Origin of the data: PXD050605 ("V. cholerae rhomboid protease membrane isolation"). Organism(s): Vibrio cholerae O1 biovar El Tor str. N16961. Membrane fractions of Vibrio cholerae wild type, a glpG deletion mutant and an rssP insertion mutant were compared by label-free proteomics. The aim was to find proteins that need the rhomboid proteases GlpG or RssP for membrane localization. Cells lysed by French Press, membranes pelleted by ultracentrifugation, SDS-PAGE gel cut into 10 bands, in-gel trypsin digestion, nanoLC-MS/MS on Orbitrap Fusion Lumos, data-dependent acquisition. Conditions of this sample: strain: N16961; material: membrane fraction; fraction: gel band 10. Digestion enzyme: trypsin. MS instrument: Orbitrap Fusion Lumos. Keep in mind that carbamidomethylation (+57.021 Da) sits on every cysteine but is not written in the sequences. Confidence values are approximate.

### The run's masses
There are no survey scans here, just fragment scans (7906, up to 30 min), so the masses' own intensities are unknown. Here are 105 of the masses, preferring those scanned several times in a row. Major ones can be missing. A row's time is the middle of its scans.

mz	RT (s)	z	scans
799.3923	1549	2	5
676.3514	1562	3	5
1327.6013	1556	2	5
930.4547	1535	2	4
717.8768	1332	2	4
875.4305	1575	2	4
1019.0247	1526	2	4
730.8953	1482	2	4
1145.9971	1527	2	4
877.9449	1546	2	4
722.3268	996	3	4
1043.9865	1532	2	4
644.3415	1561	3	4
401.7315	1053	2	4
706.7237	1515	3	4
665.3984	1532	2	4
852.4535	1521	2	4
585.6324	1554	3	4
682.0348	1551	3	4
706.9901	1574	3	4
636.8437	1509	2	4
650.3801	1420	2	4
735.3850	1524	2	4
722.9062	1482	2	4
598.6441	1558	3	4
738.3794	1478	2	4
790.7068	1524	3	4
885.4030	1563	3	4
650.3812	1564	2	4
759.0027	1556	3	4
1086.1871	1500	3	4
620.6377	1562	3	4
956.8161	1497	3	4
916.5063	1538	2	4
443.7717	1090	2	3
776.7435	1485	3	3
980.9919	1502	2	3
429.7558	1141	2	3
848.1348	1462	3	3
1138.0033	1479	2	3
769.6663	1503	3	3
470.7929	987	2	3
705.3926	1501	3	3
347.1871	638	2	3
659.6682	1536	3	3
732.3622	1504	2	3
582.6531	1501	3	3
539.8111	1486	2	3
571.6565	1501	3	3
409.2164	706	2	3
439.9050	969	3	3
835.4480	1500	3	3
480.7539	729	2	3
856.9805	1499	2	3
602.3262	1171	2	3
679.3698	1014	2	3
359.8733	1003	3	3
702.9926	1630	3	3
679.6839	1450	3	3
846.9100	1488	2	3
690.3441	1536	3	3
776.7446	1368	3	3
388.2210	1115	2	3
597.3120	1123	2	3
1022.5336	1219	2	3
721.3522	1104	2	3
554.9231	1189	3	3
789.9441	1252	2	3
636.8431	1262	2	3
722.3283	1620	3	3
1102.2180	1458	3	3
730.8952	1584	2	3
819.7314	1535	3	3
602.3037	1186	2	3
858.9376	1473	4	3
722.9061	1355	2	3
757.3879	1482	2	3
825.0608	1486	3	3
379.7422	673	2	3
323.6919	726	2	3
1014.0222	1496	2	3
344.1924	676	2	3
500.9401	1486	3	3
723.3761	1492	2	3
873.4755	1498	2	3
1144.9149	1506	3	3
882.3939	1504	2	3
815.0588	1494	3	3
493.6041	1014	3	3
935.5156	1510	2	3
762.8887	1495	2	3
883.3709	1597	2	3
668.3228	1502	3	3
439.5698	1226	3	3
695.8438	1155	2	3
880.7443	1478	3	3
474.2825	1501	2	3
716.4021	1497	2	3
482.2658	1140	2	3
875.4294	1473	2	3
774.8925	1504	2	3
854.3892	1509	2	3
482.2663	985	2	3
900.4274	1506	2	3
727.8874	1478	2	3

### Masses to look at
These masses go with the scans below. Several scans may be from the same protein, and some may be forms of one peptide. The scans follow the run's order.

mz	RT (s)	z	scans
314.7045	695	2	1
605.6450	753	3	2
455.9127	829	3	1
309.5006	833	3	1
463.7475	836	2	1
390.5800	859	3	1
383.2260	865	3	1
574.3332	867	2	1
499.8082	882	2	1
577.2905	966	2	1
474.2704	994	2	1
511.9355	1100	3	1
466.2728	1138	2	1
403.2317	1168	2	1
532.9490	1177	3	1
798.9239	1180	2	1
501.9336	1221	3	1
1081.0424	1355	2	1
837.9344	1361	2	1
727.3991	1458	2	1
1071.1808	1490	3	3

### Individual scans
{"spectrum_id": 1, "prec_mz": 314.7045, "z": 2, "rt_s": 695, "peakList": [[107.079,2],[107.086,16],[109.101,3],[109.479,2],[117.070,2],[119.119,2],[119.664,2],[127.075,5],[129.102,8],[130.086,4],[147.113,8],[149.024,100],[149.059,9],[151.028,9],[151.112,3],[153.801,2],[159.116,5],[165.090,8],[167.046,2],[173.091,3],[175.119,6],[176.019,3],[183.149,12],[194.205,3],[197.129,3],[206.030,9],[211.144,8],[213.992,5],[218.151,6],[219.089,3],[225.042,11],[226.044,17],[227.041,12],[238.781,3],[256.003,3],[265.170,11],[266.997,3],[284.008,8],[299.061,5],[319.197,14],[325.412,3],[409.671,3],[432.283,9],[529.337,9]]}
Fragment assignments: -
Best candidate: no peptide assigned

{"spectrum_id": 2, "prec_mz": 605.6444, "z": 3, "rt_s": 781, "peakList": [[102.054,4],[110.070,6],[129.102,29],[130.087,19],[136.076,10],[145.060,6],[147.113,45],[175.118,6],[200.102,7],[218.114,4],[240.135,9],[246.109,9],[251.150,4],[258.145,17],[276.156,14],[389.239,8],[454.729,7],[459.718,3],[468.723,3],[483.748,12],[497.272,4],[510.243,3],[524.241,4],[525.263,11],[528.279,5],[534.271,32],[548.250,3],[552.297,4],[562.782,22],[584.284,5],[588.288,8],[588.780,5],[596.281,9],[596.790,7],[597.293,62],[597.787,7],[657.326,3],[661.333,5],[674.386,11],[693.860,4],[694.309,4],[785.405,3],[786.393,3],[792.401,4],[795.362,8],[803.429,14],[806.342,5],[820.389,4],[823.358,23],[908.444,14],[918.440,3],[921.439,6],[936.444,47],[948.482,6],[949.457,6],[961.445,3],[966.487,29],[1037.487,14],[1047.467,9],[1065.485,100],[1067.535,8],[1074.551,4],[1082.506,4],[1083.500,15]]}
Fragment assignments: -
Best candidate: no peptide assigned
Several fragments fit a peptide of similar m/z: SGTYERELEK (2+, m/z 606.30): b2 (145.060), y1 (147.113), b3 (246.109), y2 (276.156), y3 (389.239), y5 (674.386), y6 (803.429), b7 (823.358), b8 (936.444), y7 (966.487), b9 (1065.485), y8 (1067.535)

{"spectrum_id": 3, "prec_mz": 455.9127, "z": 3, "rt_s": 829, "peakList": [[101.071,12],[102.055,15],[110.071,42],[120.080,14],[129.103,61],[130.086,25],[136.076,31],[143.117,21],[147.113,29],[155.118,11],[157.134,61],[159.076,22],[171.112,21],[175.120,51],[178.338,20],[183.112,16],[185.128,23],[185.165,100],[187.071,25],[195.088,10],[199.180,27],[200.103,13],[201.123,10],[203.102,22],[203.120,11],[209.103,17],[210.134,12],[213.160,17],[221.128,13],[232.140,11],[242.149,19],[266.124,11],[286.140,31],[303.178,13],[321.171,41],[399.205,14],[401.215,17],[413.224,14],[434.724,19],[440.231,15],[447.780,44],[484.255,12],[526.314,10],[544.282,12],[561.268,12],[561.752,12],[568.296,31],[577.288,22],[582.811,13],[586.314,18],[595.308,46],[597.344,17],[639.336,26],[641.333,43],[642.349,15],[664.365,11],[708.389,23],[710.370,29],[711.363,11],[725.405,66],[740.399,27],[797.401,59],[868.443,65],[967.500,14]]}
Fragment assignments: y1 (175.120), y2 (303.178), y3 (440.231), y4 (568.296), y5 (639.336), y6 (710.370), y7 (797.401), y7^2 (399.205), y8 (868.443), y8^2 (434.724), y9 (967.500), y9^2 (484.255), y11^2 (577.288), b2 (213.160), a2 (185.165), int(GEV) (286.140), immonium Q (101.071), immonium E (102.055), immonium H (110.071)
Best candidate: VIGEVASAAQHQR
Est. probability: 0.99
Protein: Methyl-accepting chemotaxis protein (VC_A0658, Q9KLT3)

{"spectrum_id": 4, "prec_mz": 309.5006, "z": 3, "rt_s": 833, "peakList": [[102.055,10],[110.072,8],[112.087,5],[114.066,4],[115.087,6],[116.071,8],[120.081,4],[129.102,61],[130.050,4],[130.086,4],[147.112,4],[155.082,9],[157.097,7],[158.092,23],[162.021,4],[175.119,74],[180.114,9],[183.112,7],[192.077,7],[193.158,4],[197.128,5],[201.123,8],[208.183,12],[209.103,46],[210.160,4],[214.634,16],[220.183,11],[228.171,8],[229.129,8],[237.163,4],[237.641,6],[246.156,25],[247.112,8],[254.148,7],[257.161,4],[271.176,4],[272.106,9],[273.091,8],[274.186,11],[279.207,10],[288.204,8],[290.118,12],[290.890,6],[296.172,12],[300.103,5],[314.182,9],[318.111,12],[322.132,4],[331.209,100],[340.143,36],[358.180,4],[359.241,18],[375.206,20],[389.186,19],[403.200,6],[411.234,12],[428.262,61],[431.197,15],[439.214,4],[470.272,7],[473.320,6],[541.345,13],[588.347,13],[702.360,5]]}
Fragment assignments: y1 (175.119), y2 (246.156), y3 (359.241), b2 (209.103), b3 (340.143), b4 (439.214), y1-17 (158.092), y2-17 (229.129), y4-18 (470.272), b3-18 (322.132), immonium E (102.055), immonium H (110.072), immonium R-17 (112.087)
Best candidate: AHMVELAR
Est. probability: 0.99
Protein: Glutamate 5-kinase (proB, Q9KPT8)

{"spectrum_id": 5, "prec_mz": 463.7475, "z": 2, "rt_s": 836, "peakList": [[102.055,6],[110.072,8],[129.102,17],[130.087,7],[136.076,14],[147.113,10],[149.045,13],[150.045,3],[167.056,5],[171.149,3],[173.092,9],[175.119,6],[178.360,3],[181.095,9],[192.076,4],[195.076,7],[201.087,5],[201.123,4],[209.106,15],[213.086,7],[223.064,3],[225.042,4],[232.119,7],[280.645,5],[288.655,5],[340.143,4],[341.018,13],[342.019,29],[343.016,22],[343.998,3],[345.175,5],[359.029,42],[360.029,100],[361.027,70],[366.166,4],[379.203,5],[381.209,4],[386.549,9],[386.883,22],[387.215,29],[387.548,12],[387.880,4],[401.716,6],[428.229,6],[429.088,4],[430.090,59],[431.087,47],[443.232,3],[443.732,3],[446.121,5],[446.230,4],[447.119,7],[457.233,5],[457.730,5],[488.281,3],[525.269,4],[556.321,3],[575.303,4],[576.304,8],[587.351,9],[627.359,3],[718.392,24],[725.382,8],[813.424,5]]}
Same neutral mass as scan 4, in a different charge state and at about the same time. Recurring here: scan 4's b2, b3 and y1.
Fragment assignments: y1 (175.119), y4 (488.281), y5 (587.351), y6 (718.392), y7^2 (428.229), b2 (209.106), b3 (340.143), immonium E (102.055), immonium H (110.072)
Best candidate: AHMVELAR
Est. probability: 0.90
Protein: Glutamate 5-kinase (proB, Q9KPT8)

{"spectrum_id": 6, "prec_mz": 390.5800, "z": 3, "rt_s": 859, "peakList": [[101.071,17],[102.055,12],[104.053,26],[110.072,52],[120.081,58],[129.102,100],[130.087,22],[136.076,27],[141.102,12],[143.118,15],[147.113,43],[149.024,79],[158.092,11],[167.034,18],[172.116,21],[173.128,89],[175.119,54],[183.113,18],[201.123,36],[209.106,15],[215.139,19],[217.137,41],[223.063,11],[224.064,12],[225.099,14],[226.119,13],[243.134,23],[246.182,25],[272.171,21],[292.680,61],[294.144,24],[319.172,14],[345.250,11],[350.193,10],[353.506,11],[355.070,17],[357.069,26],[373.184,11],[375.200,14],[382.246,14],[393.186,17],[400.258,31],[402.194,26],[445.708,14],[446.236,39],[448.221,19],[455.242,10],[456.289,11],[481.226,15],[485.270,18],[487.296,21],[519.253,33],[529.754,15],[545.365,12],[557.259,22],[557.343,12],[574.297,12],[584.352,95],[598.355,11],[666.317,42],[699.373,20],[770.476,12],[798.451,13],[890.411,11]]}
Fragment assignments: y1 (147.113), y2 (246.182), y3 (345.250), y3^2 (173.128), y5 (545.365), y7 (770.476), b2 (201.123), b4 (400.258), y1-18 (129.102), y1-17 (130.087), b2-18 (183.113), b4-18 (382.246), immonium Q (101.071)
Best candidate: SIKAPQTVVVK
Est. probability: 0.99
Protein: Glutamate 5-kinase (proB, Q9KPT8)
Probable co-eluting peptide: KIADGLQAAER (3+, m/z 391.22): y1 (175.119), y3 (375.200), y4 (446.236), b5 (485.270), y5 (574.297), b6 (598.355)

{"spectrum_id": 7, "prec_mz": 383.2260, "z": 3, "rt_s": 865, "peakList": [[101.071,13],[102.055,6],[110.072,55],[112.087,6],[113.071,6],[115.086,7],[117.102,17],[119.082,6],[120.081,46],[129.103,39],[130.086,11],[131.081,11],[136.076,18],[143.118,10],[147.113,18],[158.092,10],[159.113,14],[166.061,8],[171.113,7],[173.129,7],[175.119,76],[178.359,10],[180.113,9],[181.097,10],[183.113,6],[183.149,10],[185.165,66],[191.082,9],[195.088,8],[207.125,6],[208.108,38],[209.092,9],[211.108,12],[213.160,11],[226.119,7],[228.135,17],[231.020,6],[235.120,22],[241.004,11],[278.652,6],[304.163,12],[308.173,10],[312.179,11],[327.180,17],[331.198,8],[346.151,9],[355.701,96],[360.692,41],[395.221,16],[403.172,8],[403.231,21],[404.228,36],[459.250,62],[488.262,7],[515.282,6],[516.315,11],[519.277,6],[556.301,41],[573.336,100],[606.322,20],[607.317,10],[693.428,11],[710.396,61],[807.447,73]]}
Fragment assignments: y1 (175.119), y2 (304.163), y3 (403.231), y4 (516.315), y5 (573.336), y6 (710.396), y6^2 (355.701), y7 (807.447), y7^2 (404.228), b2 (213.160), y1-17 (158.092), y7-18^2 (395.221), y8-18^2 (459.250), a2 (185.165), int(GI-28) (143.118), int(GI) (171.113), int(HG) (195.088), int(PH-28) (207.125), int(QP) (226.119), int(VQ) (228.135), int(PH) (235.120), int(HGI) (308.173), immonium Q (101.071), immonium E (102.055), immonium H (110.072), immonium R-17 (112.087)
Best candidate: LVQPHGIVER
Est. probability: 0.99
Protein: endopeptidase La (VC_1482, Q9KS01)

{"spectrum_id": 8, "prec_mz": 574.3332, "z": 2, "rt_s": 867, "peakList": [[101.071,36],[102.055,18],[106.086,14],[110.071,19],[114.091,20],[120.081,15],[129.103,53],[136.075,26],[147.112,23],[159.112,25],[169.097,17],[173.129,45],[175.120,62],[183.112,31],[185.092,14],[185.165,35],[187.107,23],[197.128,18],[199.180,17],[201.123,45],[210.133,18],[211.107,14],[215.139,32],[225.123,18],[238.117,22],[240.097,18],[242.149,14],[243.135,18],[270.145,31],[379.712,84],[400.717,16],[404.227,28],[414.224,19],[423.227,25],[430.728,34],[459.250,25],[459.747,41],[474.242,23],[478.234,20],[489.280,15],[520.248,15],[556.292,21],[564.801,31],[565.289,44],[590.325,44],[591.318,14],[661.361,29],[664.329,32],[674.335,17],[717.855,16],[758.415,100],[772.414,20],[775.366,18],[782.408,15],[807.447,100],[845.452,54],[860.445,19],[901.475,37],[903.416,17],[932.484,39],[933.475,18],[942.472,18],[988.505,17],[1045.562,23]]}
Same neutral mass as scan 7, at another charge and at about the same time. Recurring here: that scan's y1, y7 and y7^2.
Fragment assignments: y1 (175.120), y7 (807.447), y7^2 (404.227), y8-18^2 (459.250), y8-17^2 (459.747), a2 (185.165), immonium Q (101.071), immonium E (102.055), immonium H (110.071)
Best candidate: LVQPHGIVER
Est. probability: 0.60
Close rivals: something unlisted 0.40
Protein: endopeptidase La (VC_1482, Q9KS01), if the peptide is right

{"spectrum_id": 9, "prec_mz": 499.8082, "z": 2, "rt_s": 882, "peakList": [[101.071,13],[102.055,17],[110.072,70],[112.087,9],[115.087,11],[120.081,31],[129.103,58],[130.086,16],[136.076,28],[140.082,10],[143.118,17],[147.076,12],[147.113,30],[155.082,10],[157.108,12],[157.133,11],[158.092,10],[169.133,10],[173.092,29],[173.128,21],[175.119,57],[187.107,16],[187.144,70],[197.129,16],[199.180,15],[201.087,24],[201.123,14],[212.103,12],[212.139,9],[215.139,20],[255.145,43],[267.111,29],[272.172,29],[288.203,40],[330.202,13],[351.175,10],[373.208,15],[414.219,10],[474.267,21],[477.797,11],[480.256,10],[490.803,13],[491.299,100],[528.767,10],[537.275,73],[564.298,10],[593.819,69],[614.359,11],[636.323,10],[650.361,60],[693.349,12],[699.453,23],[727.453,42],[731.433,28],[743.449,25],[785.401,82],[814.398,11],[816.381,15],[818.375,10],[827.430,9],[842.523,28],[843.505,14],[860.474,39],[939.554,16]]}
Fragment assignments: -
Best candidate: unidentified

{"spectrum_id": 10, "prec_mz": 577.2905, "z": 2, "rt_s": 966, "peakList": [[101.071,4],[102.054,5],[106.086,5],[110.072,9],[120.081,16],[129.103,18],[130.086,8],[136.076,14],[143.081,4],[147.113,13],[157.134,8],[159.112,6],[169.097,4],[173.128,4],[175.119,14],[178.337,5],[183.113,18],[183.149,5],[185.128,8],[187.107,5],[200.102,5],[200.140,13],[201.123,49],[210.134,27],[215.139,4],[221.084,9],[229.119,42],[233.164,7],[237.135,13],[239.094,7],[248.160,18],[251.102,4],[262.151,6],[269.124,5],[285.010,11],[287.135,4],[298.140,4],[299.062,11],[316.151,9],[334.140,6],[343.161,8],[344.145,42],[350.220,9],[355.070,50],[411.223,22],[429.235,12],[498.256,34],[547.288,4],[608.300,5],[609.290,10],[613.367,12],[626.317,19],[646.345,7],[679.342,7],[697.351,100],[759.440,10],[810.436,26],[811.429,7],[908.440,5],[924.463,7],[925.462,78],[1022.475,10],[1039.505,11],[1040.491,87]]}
Fragment assignments: y1 (147.113), y7 (810.436), y8 (925.462), y9 (1040.491), b2 (229.119), b3 (344.145), y1-18 (129.103), y1-17 (130.086), y8-17 (908.440), y9-18 (1022.475), a2 (201.123), a3 (316.151), immonium E (102.054), immonium F (120.081)
Best candidate: LDDSKEATFK
Est. probability: 0.90
Protein: HTH-type transcriptional regulator for conjugative element SXT (s087, Q79S39)
Probable co-eluting peptide: IDNIAQSYTK (2+, m/z 576.80): y2 (248.160), b3 (343.161), y3 (411.223), y4 (498.256), y5 (626.317), y6 (697.351), y9 (1039.505)

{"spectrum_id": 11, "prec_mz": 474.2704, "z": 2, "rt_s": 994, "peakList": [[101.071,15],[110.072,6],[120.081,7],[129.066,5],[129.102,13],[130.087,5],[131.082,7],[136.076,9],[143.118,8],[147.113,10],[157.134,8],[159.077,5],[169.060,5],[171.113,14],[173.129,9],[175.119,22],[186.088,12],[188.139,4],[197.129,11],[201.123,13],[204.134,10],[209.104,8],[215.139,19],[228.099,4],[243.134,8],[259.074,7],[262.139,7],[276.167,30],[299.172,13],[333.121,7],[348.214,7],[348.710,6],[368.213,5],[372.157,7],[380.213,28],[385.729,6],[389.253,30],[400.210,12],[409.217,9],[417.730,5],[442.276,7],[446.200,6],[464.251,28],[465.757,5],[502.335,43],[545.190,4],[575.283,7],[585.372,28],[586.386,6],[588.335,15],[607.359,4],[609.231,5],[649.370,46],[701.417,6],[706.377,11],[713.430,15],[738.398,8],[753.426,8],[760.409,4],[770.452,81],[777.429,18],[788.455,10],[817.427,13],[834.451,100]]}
Fragment assignments: y1 (175.119), y2 (276.167), y3 (389.253), y4 (502.335), y5 (649.370), y6 (777.429), y7 (834.451), y7^2 (417.730), b2 (171.113), b3 (299.172), y5-64 (585.372), y6-64 (713.430), y6-17 (760.409), y6-18^2 (380.213), y7-64 (770.452), y7-17 (817.427), y7-64^2 (385.729), y7-17^2 (409.217), a2 (143.118), parent-17^2 (465.757), int(GQ) (186.088), int(LT-18) (197.129), int(LT) (215.139), int(GQM[+15.9949]) (333.121), immonium Q (101.071)
Best candidate: IGQM[+15.9949]LLTR
Est. probability: 0.99
Protein: Glutamate 5-kinase (proB, Q9KPT8)

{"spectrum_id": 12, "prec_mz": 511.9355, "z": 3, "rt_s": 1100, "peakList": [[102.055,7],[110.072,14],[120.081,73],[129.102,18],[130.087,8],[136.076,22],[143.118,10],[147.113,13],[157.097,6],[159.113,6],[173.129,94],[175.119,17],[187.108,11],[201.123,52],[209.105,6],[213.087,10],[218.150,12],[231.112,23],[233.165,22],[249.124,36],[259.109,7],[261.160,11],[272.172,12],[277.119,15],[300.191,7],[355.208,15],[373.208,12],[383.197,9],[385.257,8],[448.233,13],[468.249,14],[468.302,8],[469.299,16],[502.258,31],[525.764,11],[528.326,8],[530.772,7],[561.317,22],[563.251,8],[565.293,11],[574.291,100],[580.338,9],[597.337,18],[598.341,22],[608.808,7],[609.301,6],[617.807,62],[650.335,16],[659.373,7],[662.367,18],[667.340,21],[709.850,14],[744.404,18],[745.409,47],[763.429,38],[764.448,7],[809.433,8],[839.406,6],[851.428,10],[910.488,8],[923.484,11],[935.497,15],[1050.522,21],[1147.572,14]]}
Fragment assignments: y1 (175.119), y2 (272.172), y3 (385.257), y8 (935.497), y8^2 (468.249), y9 (1050.522), y9^2 (525.764), y10 (1147.572), y10^2 (574.291), y11^2 (617.807), y12^2 (667.340), b2 (201.123), b3 (300.191), y11-18^2 (608.808), a2 (173.129), int(VS-28) (159.113), int(VS) (187.108), int(PD) (213.087), immonium Y (136.076)
Best candidate: SLVSPDGDSYKLPR
Est. probability: 0.99
Protein: Aerobic respiration control protein ArcA (VC_2368, Q9KPJ9)

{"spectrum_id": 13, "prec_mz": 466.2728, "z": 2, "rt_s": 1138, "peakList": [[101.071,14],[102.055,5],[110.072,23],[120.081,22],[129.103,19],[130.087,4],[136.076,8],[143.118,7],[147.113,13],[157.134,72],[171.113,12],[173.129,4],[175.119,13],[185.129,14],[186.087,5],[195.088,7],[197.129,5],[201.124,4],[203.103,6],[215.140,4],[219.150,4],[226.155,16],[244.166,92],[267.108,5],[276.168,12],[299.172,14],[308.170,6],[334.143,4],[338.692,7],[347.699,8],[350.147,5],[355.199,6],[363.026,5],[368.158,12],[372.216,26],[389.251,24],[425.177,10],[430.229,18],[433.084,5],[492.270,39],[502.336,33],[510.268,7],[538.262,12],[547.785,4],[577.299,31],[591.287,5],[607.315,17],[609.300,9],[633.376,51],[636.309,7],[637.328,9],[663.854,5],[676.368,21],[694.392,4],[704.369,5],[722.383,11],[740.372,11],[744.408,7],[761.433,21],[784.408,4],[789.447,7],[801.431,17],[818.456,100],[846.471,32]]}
Compared with scan 11, this peptide measures about 16.00 Da lighter. Shared peaks include scan 11's b2, b3, y1, y2, y3 and y4. Shifted by that mass: that scan's y5 to 633.376, y6 to 761.433, y7 to 818.456.
Fragment assignments: y1 (175.119), y2 (276.168), y3 (389.251), y4 (502.336), y5 (633.376), y6 (761.433), y7 (818.456), b2 (171.113), b3 (299.172), y6-17 (744.408), y6-18^2 (372.216), y7-17 (801.431), a2 (143.118), immonium Q (101.071)
Best candidate: IGQMLLTR
Est. probability: 0.99
Protein: Glutamate 5-kinase (proB, Q9KPT8)
Probable co-eluting peptide: ALTEHGIVFGEPK (3+, m/z 466.59): y1 (147.113), b2 (185.129), y2 (244.166), y4 (430.229), y5 (577.299), b6 (609.300), y6 (676.368), b7 (722.383), y7 (789.447), y8 (846.471)

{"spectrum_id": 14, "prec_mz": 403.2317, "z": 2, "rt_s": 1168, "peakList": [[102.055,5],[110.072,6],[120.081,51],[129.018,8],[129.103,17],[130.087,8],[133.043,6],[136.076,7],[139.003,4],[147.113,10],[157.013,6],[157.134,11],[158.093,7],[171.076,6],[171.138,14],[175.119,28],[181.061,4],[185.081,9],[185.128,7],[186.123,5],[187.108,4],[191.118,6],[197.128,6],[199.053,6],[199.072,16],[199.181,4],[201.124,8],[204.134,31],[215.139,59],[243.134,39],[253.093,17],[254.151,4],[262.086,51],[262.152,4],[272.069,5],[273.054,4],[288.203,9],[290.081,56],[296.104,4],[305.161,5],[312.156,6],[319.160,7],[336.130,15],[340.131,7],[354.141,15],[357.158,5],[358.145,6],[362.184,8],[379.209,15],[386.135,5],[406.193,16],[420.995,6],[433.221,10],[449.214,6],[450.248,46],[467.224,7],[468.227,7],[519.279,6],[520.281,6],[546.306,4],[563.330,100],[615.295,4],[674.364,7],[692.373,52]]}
Fragment assignments: y1 (175.119), y3 (379.209), y4 (450.248), y5 (563.330), y6 (692.373), b2 (243.134), y1-17 (158.093), y2-17 (305.161), y3-17 (362.184), y4-17 (433.221), y5-17 (546.306), y6-18 (674.364), a2 (215.139), int(IA-28) (157.134), int(IA) (185.128), immonium E (102.055), immonium F (120.081)
Best candidate: IEIAGFR
Est. probability: 0.99
Protein: OLD protein-like TOPRIM domain-containing protein (VC_A0544, Q9KM45)
Probable co-eluting peptide: DHTLFALSDGK (3+, m/z 401.87): y1 (147.113), y2 (204.134), b2 (253.093), y3 (319.160), b3 (354.141), y4 (406.193), b4 (467.224), y5 (519.279)

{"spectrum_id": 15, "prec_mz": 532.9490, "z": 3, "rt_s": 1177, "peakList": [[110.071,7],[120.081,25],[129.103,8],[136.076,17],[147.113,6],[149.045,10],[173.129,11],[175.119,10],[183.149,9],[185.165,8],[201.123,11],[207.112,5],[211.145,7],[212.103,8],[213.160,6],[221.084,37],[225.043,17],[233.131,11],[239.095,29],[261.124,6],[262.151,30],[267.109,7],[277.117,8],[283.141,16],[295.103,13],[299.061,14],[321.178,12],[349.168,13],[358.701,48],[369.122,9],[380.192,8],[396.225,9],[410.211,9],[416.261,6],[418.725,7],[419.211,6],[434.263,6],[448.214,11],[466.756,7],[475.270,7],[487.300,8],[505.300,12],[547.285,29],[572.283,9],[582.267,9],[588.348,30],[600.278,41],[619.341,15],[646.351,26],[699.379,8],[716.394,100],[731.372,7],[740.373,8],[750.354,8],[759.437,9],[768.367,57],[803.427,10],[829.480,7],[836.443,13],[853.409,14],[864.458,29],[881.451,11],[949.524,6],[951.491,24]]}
Fragment assignments: y1 (147.113), y3 (321.178), y4 (434.263), y5 (505.300), y6 (619.341), y7 (716.394), y7^2 (358.701), y8 (829.480), b2 (267.109), b3 (380.192), b5 (600.278), b6^2 (349.168), b7 (768.367), b8 (881.451), y1-18 (129.103), b5-18 (582.267), b7-18 (750.354), a5 (572.283), a7 (740.373), int(LP-28) (183.149), int(LP) (211.145), int(PN) (212.103), int(YP-28) (233.131), int(YP) (261.124), int(PNA) (283.141), int(ALPN) (396.225), immonium H (110.071), immonium Y (136.076)
Best candidate: EHLGYPALPNAISSK
Est. probability: 0.99
Protein: Glutamate 5-kinase (proB, Q9KPT8)
Probable co-eluting peptide: LSFETAIQR (2+, m/z 532.79): y1 (175.119), b2 (201.123), y3 (416.261), y4 (487.300), y5 (588.348), y7 (864.458), y8 (951.491)

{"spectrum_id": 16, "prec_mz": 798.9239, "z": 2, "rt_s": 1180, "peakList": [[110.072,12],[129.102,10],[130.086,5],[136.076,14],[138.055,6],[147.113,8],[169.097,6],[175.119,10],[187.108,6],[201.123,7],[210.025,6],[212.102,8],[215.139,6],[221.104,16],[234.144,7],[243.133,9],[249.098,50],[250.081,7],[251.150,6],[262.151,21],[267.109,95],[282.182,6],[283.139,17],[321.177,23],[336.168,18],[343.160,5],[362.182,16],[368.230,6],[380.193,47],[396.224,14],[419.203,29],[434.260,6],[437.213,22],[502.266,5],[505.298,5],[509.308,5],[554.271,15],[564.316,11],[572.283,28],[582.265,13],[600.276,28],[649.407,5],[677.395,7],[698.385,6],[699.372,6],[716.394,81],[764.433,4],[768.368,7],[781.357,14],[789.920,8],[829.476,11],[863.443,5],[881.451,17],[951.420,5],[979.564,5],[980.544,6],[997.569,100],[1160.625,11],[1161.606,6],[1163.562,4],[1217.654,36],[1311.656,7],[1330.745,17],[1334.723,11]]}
Same neutral mass as scan 15, in a different charge state and at about the same time. Recurring here: that scan's b7, b8, y1, y3, y4, y5, y7 and y8.
Fragment assignments: y1 (147.113), y2 (234.144), y3 (321.177), y4 (434.260), y5 (505.298), y7 (716.394), y8 (829.476), y10 (997.569), y11 (1160.625), y12 (1217.654), y13 (1330.745), b2 (267.109), b3 (380.193), b4 (437.213), b5 (600.276), b7 (768.368), b8 (881.451), y1-18 (129.102), y1-17 (130.086), y7-18 (698.385), y7-17 (699.372), y10-18 (979.564), y10-17 (980.544), b2-18 (249.098), b3-18 (362.182), b4-18 (419.203), b5-18 (582.265), b8-18 (863.443), a5 (572.283), parent-18^2 (789.920), int(PA) (169.097), int(IS) (201.123), int(PN) (212.102), int(HL) (251.150), int(PAL) (282.182), int(PNA) (283.139), int(ALPN) (396.224), int(PALPNA) (564.316), immonium H (110.072), immonium Y (136.076)
Best candidate: EHLGYPALPNAISSK
Est. probability: 0.99
Protein: Glutamate 5-kinase (proB, Q9KPT8)

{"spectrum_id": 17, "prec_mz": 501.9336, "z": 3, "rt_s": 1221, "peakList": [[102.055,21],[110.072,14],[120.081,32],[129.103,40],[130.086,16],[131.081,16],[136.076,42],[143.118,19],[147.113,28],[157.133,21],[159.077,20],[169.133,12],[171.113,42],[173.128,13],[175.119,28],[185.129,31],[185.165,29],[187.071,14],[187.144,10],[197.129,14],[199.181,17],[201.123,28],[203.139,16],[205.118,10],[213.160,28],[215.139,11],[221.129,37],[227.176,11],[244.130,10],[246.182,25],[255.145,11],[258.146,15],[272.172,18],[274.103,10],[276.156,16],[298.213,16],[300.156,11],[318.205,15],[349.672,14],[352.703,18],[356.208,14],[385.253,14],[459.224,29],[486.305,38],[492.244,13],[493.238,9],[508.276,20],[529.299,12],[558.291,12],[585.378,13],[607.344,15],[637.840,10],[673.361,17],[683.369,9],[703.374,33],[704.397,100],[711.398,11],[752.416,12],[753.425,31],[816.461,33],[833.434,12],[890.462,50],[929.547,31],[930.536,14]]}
Fragment assignments: y1 (147.113), y6 (703.374), y7 (816.461), y8 (929.547), y11^2 (637.840), y12^2 (673.361), b2 (159.077), y1-18 (129.103), y1-17 (130.086), y2-18 (244.130), a2 (131.081)
Best candidate: ASADMVLIGDRLDK
Est. probability: 0.90
Protein: P-type Cu(2+) transporter (VC_1437, Q9KS24)
Probable co-eluting peptide: LGEPVFDVK (2+, m/z 502.28): b2 (171.113), y2 (246.182), b3 (300.156), y4 (508.276), y5 (607.344), y6 (704.397), y8 (890.462)

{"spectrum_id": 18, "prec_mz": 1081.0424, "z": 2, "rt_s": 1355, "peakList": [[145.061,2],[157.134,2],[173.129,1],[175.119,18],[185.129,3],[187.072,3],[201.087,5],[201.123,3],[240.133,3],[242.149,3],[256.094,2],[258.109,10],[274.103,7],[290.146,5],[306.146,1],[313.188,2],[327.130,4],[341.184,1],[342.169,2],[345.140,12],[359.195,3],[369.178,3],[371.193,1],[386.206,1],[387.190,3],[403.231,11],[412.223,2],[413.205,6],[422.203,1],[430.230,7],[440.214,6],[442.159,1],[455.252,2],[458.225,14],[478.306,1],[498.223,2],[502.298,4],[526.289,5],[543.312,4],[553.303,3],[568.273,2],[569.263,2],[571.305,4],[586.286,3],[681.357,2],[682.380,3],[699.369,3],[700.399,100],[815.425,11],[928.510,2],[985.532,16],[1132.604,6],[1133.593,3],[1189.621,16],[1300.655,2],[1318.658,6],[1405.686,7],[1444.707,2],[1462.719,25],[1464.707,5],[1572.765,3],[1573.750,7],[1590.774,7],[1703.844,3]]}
Fragment assignments: y1 (175.119), y2 (290.146), y3 (403.231), y4 (502.298), y6 (700.399), y7 (815.425), y8 (928.510), y9 (985.532), y10 (1132.604), y11 (1189.621), y12 (1318.658), y13 (1405.686), y14 (1462.719), y15 (1590.774), b2 (201.123), b4 (387.190), b5 (458.225), b6 (571.305), b7 (699.369), y3-17 (386.206), y12-18 (1300.655), y14-18 (1444.707), y15-18 (1572.765), y15-17 (1573.750), b3-18 (240.133), b4-18 (369.178), b5-18 (440.214), b6-18 (553.303), b7-18 (681.357), a2 (173.129), a4 (359.195), a5 (430.230), a6 (543.312), int(SG) (145.061), int(AL-28) (157.134), int(AL) (185.129), int(GE) (187.072), int(EA) (201.087), int(LQ) (242.149), int(SGE-18) (256.094), int(GEA) (258.109), int(SGE) (274.103), int(ALQ) (313.188), int(SGEA) (345.140), int(GEAL) (371.193), int(DPTV) (413.205), int(PTVLD) (526.289)
Best candidate: LSGEALQGSEGFGIDPTVLDR
Est. probability: 0.99
Protein: Uridylate kinase (pyrH, Q9KPV4)

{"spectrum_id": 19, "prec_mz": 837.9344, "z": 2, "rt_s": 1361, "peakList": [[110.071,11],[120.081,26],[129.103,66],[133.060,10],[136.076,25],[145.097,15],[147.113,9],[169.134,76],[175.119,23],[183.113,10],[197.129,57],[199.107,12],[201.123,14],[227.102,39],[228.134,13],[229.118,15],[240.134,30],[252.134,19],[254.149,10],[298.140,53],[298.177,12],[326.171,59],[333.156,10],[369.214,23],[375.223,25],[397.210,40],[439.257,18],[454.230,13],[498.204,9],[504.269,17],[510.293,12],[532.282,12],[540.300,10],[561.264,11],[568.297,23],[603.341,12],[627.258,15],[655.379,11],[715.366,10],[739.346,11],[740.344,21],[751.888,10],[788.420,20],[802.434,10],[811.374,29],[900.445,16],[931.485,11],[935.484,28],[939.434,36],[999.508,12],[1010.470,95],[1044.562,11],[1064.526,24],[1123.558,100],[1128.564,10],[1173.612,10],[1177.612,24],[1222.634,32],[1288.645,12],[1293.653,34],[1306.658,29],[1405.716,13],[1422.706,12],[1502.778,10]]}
Fragment assignments: y3 (375.223), y4 (504.269), y5 (603.341), y7 (788.420), y8 (935.484), y9 (1064.526), y10 (1177.612), y11 (1306.658), y12 (1405.716), y13 (1502.778), y13^2 (751.888), b4 (369.214), y2-18 (229.118), y11-18 (1288.645), b3-18 (252.134), a2 (145.097), int(TPV) (298.177), int(PVE) (326.171), int(FGQ) (333.156), int(PVEL) (439.257), int(PVELE) (568.297), int(PVELEF) (715.366), immonium F (120.081)
Best candidate: ATPVELEFGQVEKLD
Est. probability: 0.99
Protein: Transcription termination/antitermination protein NusG (nusG, Q9KV35)

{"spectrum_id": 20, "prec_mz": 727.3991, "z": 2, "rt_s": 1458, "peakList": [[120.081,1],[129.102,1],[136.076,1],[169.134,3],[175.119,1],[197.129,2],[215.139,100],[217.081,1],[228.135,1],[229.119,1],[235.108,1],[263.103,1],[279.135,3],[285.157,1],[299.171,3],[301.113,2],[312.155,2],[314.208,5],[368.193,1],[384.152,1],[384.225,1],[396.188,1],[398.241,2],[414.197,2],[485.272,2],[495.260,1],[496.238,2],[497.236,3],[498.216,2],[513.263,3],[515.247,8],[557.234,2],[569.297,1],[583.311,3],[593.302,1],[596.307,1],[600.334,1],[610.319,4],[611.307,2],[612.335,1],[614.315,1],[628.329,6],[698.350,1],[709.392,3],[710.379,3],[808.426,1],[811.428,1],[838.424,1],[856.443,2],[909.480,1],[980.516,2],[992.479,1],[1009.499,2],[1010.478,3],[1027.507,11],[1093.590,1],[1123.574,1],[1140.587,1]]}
Fragment assignments: y2 (215.139), y3 (314.208), b2 (217.081), b5 (515.247), b6 (628.329), b8 (856.443), b10 (1027.507), b11 (1140.587), y2-18 (197.129), b3-18 (312.155), b5-18 (497.236), b5-17 (498.216), b6-18 (610.319), b6-17 (611.307), b7-18 (709.392), b7-17 (710.379), b8-18 (838.424), b10-18 (1009.499), b10-17 (1010.478), b11-17 (1123.574), a6 (600.334), int(IN) (228.135), int(VE) (229.119), int(NGI) (285.157), int(INA) (299.171), int(ENG) (301.113), int(NGIV) (384.225), int(NALV) (398.241), int(ENGI) (414.197)
Best candidate: DTINALVENGIVPV
Est. probability: 0.99
Protein: Glutamate 5-kinase (proB, Q9KPT8)

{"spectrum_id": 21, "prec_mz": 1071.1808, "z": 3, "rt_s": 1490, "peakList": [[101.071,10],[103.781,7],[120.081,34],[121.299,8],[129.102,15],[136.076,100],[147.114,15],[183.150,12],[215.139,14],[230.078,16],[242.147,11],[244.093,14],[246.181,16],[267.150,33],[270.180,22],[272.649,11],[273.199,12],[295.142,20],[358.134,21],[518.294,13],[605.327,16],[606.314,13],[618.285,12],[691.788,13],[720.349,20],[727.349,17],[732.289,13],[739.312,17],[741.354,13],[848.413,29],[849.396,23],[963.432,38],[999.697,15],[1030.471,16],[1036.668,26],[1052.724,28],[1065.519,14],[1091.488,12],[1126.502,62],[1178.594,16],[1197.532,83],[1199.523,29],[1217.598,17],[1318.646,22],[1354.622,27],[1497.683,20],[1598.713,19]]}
Fragment assignments: -
Best candidate: unidentified

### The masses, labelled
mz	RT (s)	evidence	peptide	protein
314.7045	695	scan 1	unknown	-
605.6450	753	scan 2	unknown	-
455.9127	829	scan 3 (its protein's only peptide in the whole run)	VIGEVASAAQHQR	Methyl-accepting chemotaxis protein (Q9KLT3) (rests on one peptide)
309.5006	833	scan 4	AHMVELAR	proB
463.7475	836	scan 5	AHMVELAR	proB
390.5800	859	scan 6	SIKAPQTVVVK	proB
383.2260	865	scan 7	LVQPHGIVER	endopeptidase La (Q9KS01)
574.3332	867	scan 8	LVQPHGIVER (uncertain)	endopeptidase La (Q9KS01), if the peptide is right
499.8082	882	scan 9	unknown	-
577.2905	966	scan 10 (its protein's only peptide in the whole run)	LDDSKEATFK	s087 (rests on one peptide)
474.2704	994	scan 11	IGQM[+15.9949]LLTR	proB
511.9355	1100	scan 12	SLVSPDGDSYKLPR	Aerobic respiration control protein ArcA (Q9KPJ9)
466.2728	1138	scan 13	IGQMLLTR	proB
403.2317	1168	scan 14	IEIAGFR	OLD protein-like TOPRIM domain-containing protein (Q9KM45)
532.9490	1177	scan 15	EHLGYPALPNAISSK	proB
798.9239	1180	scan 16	EHLGYPALPNAISSK	proB
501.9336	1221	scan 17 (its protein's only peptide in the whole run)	ASADMVLIGDRLDK	P-type Cu(2+) transporter (Q9KS24) (rests on one peptide)
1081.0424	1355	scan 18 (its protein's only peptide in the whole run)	LSGEALQGSEGFGIDPTVLDR	pyrH (rests on one peptide)
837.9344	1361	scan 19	ATPVELEFGQVEKLD	nusG
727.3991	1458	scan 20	DTINALVENGIVPV	proB
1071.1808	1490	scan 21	unknown	-

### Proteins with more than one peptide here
- Scans 4, 5, 6, 11, 13, 15, 16 and 20: 5 peptides of Glutamate 5-kinase (proB, Q9KPT8). These scans cover residues 7-17, 33-40, 65-79, 105-112 and 126-139 of its 377 residues.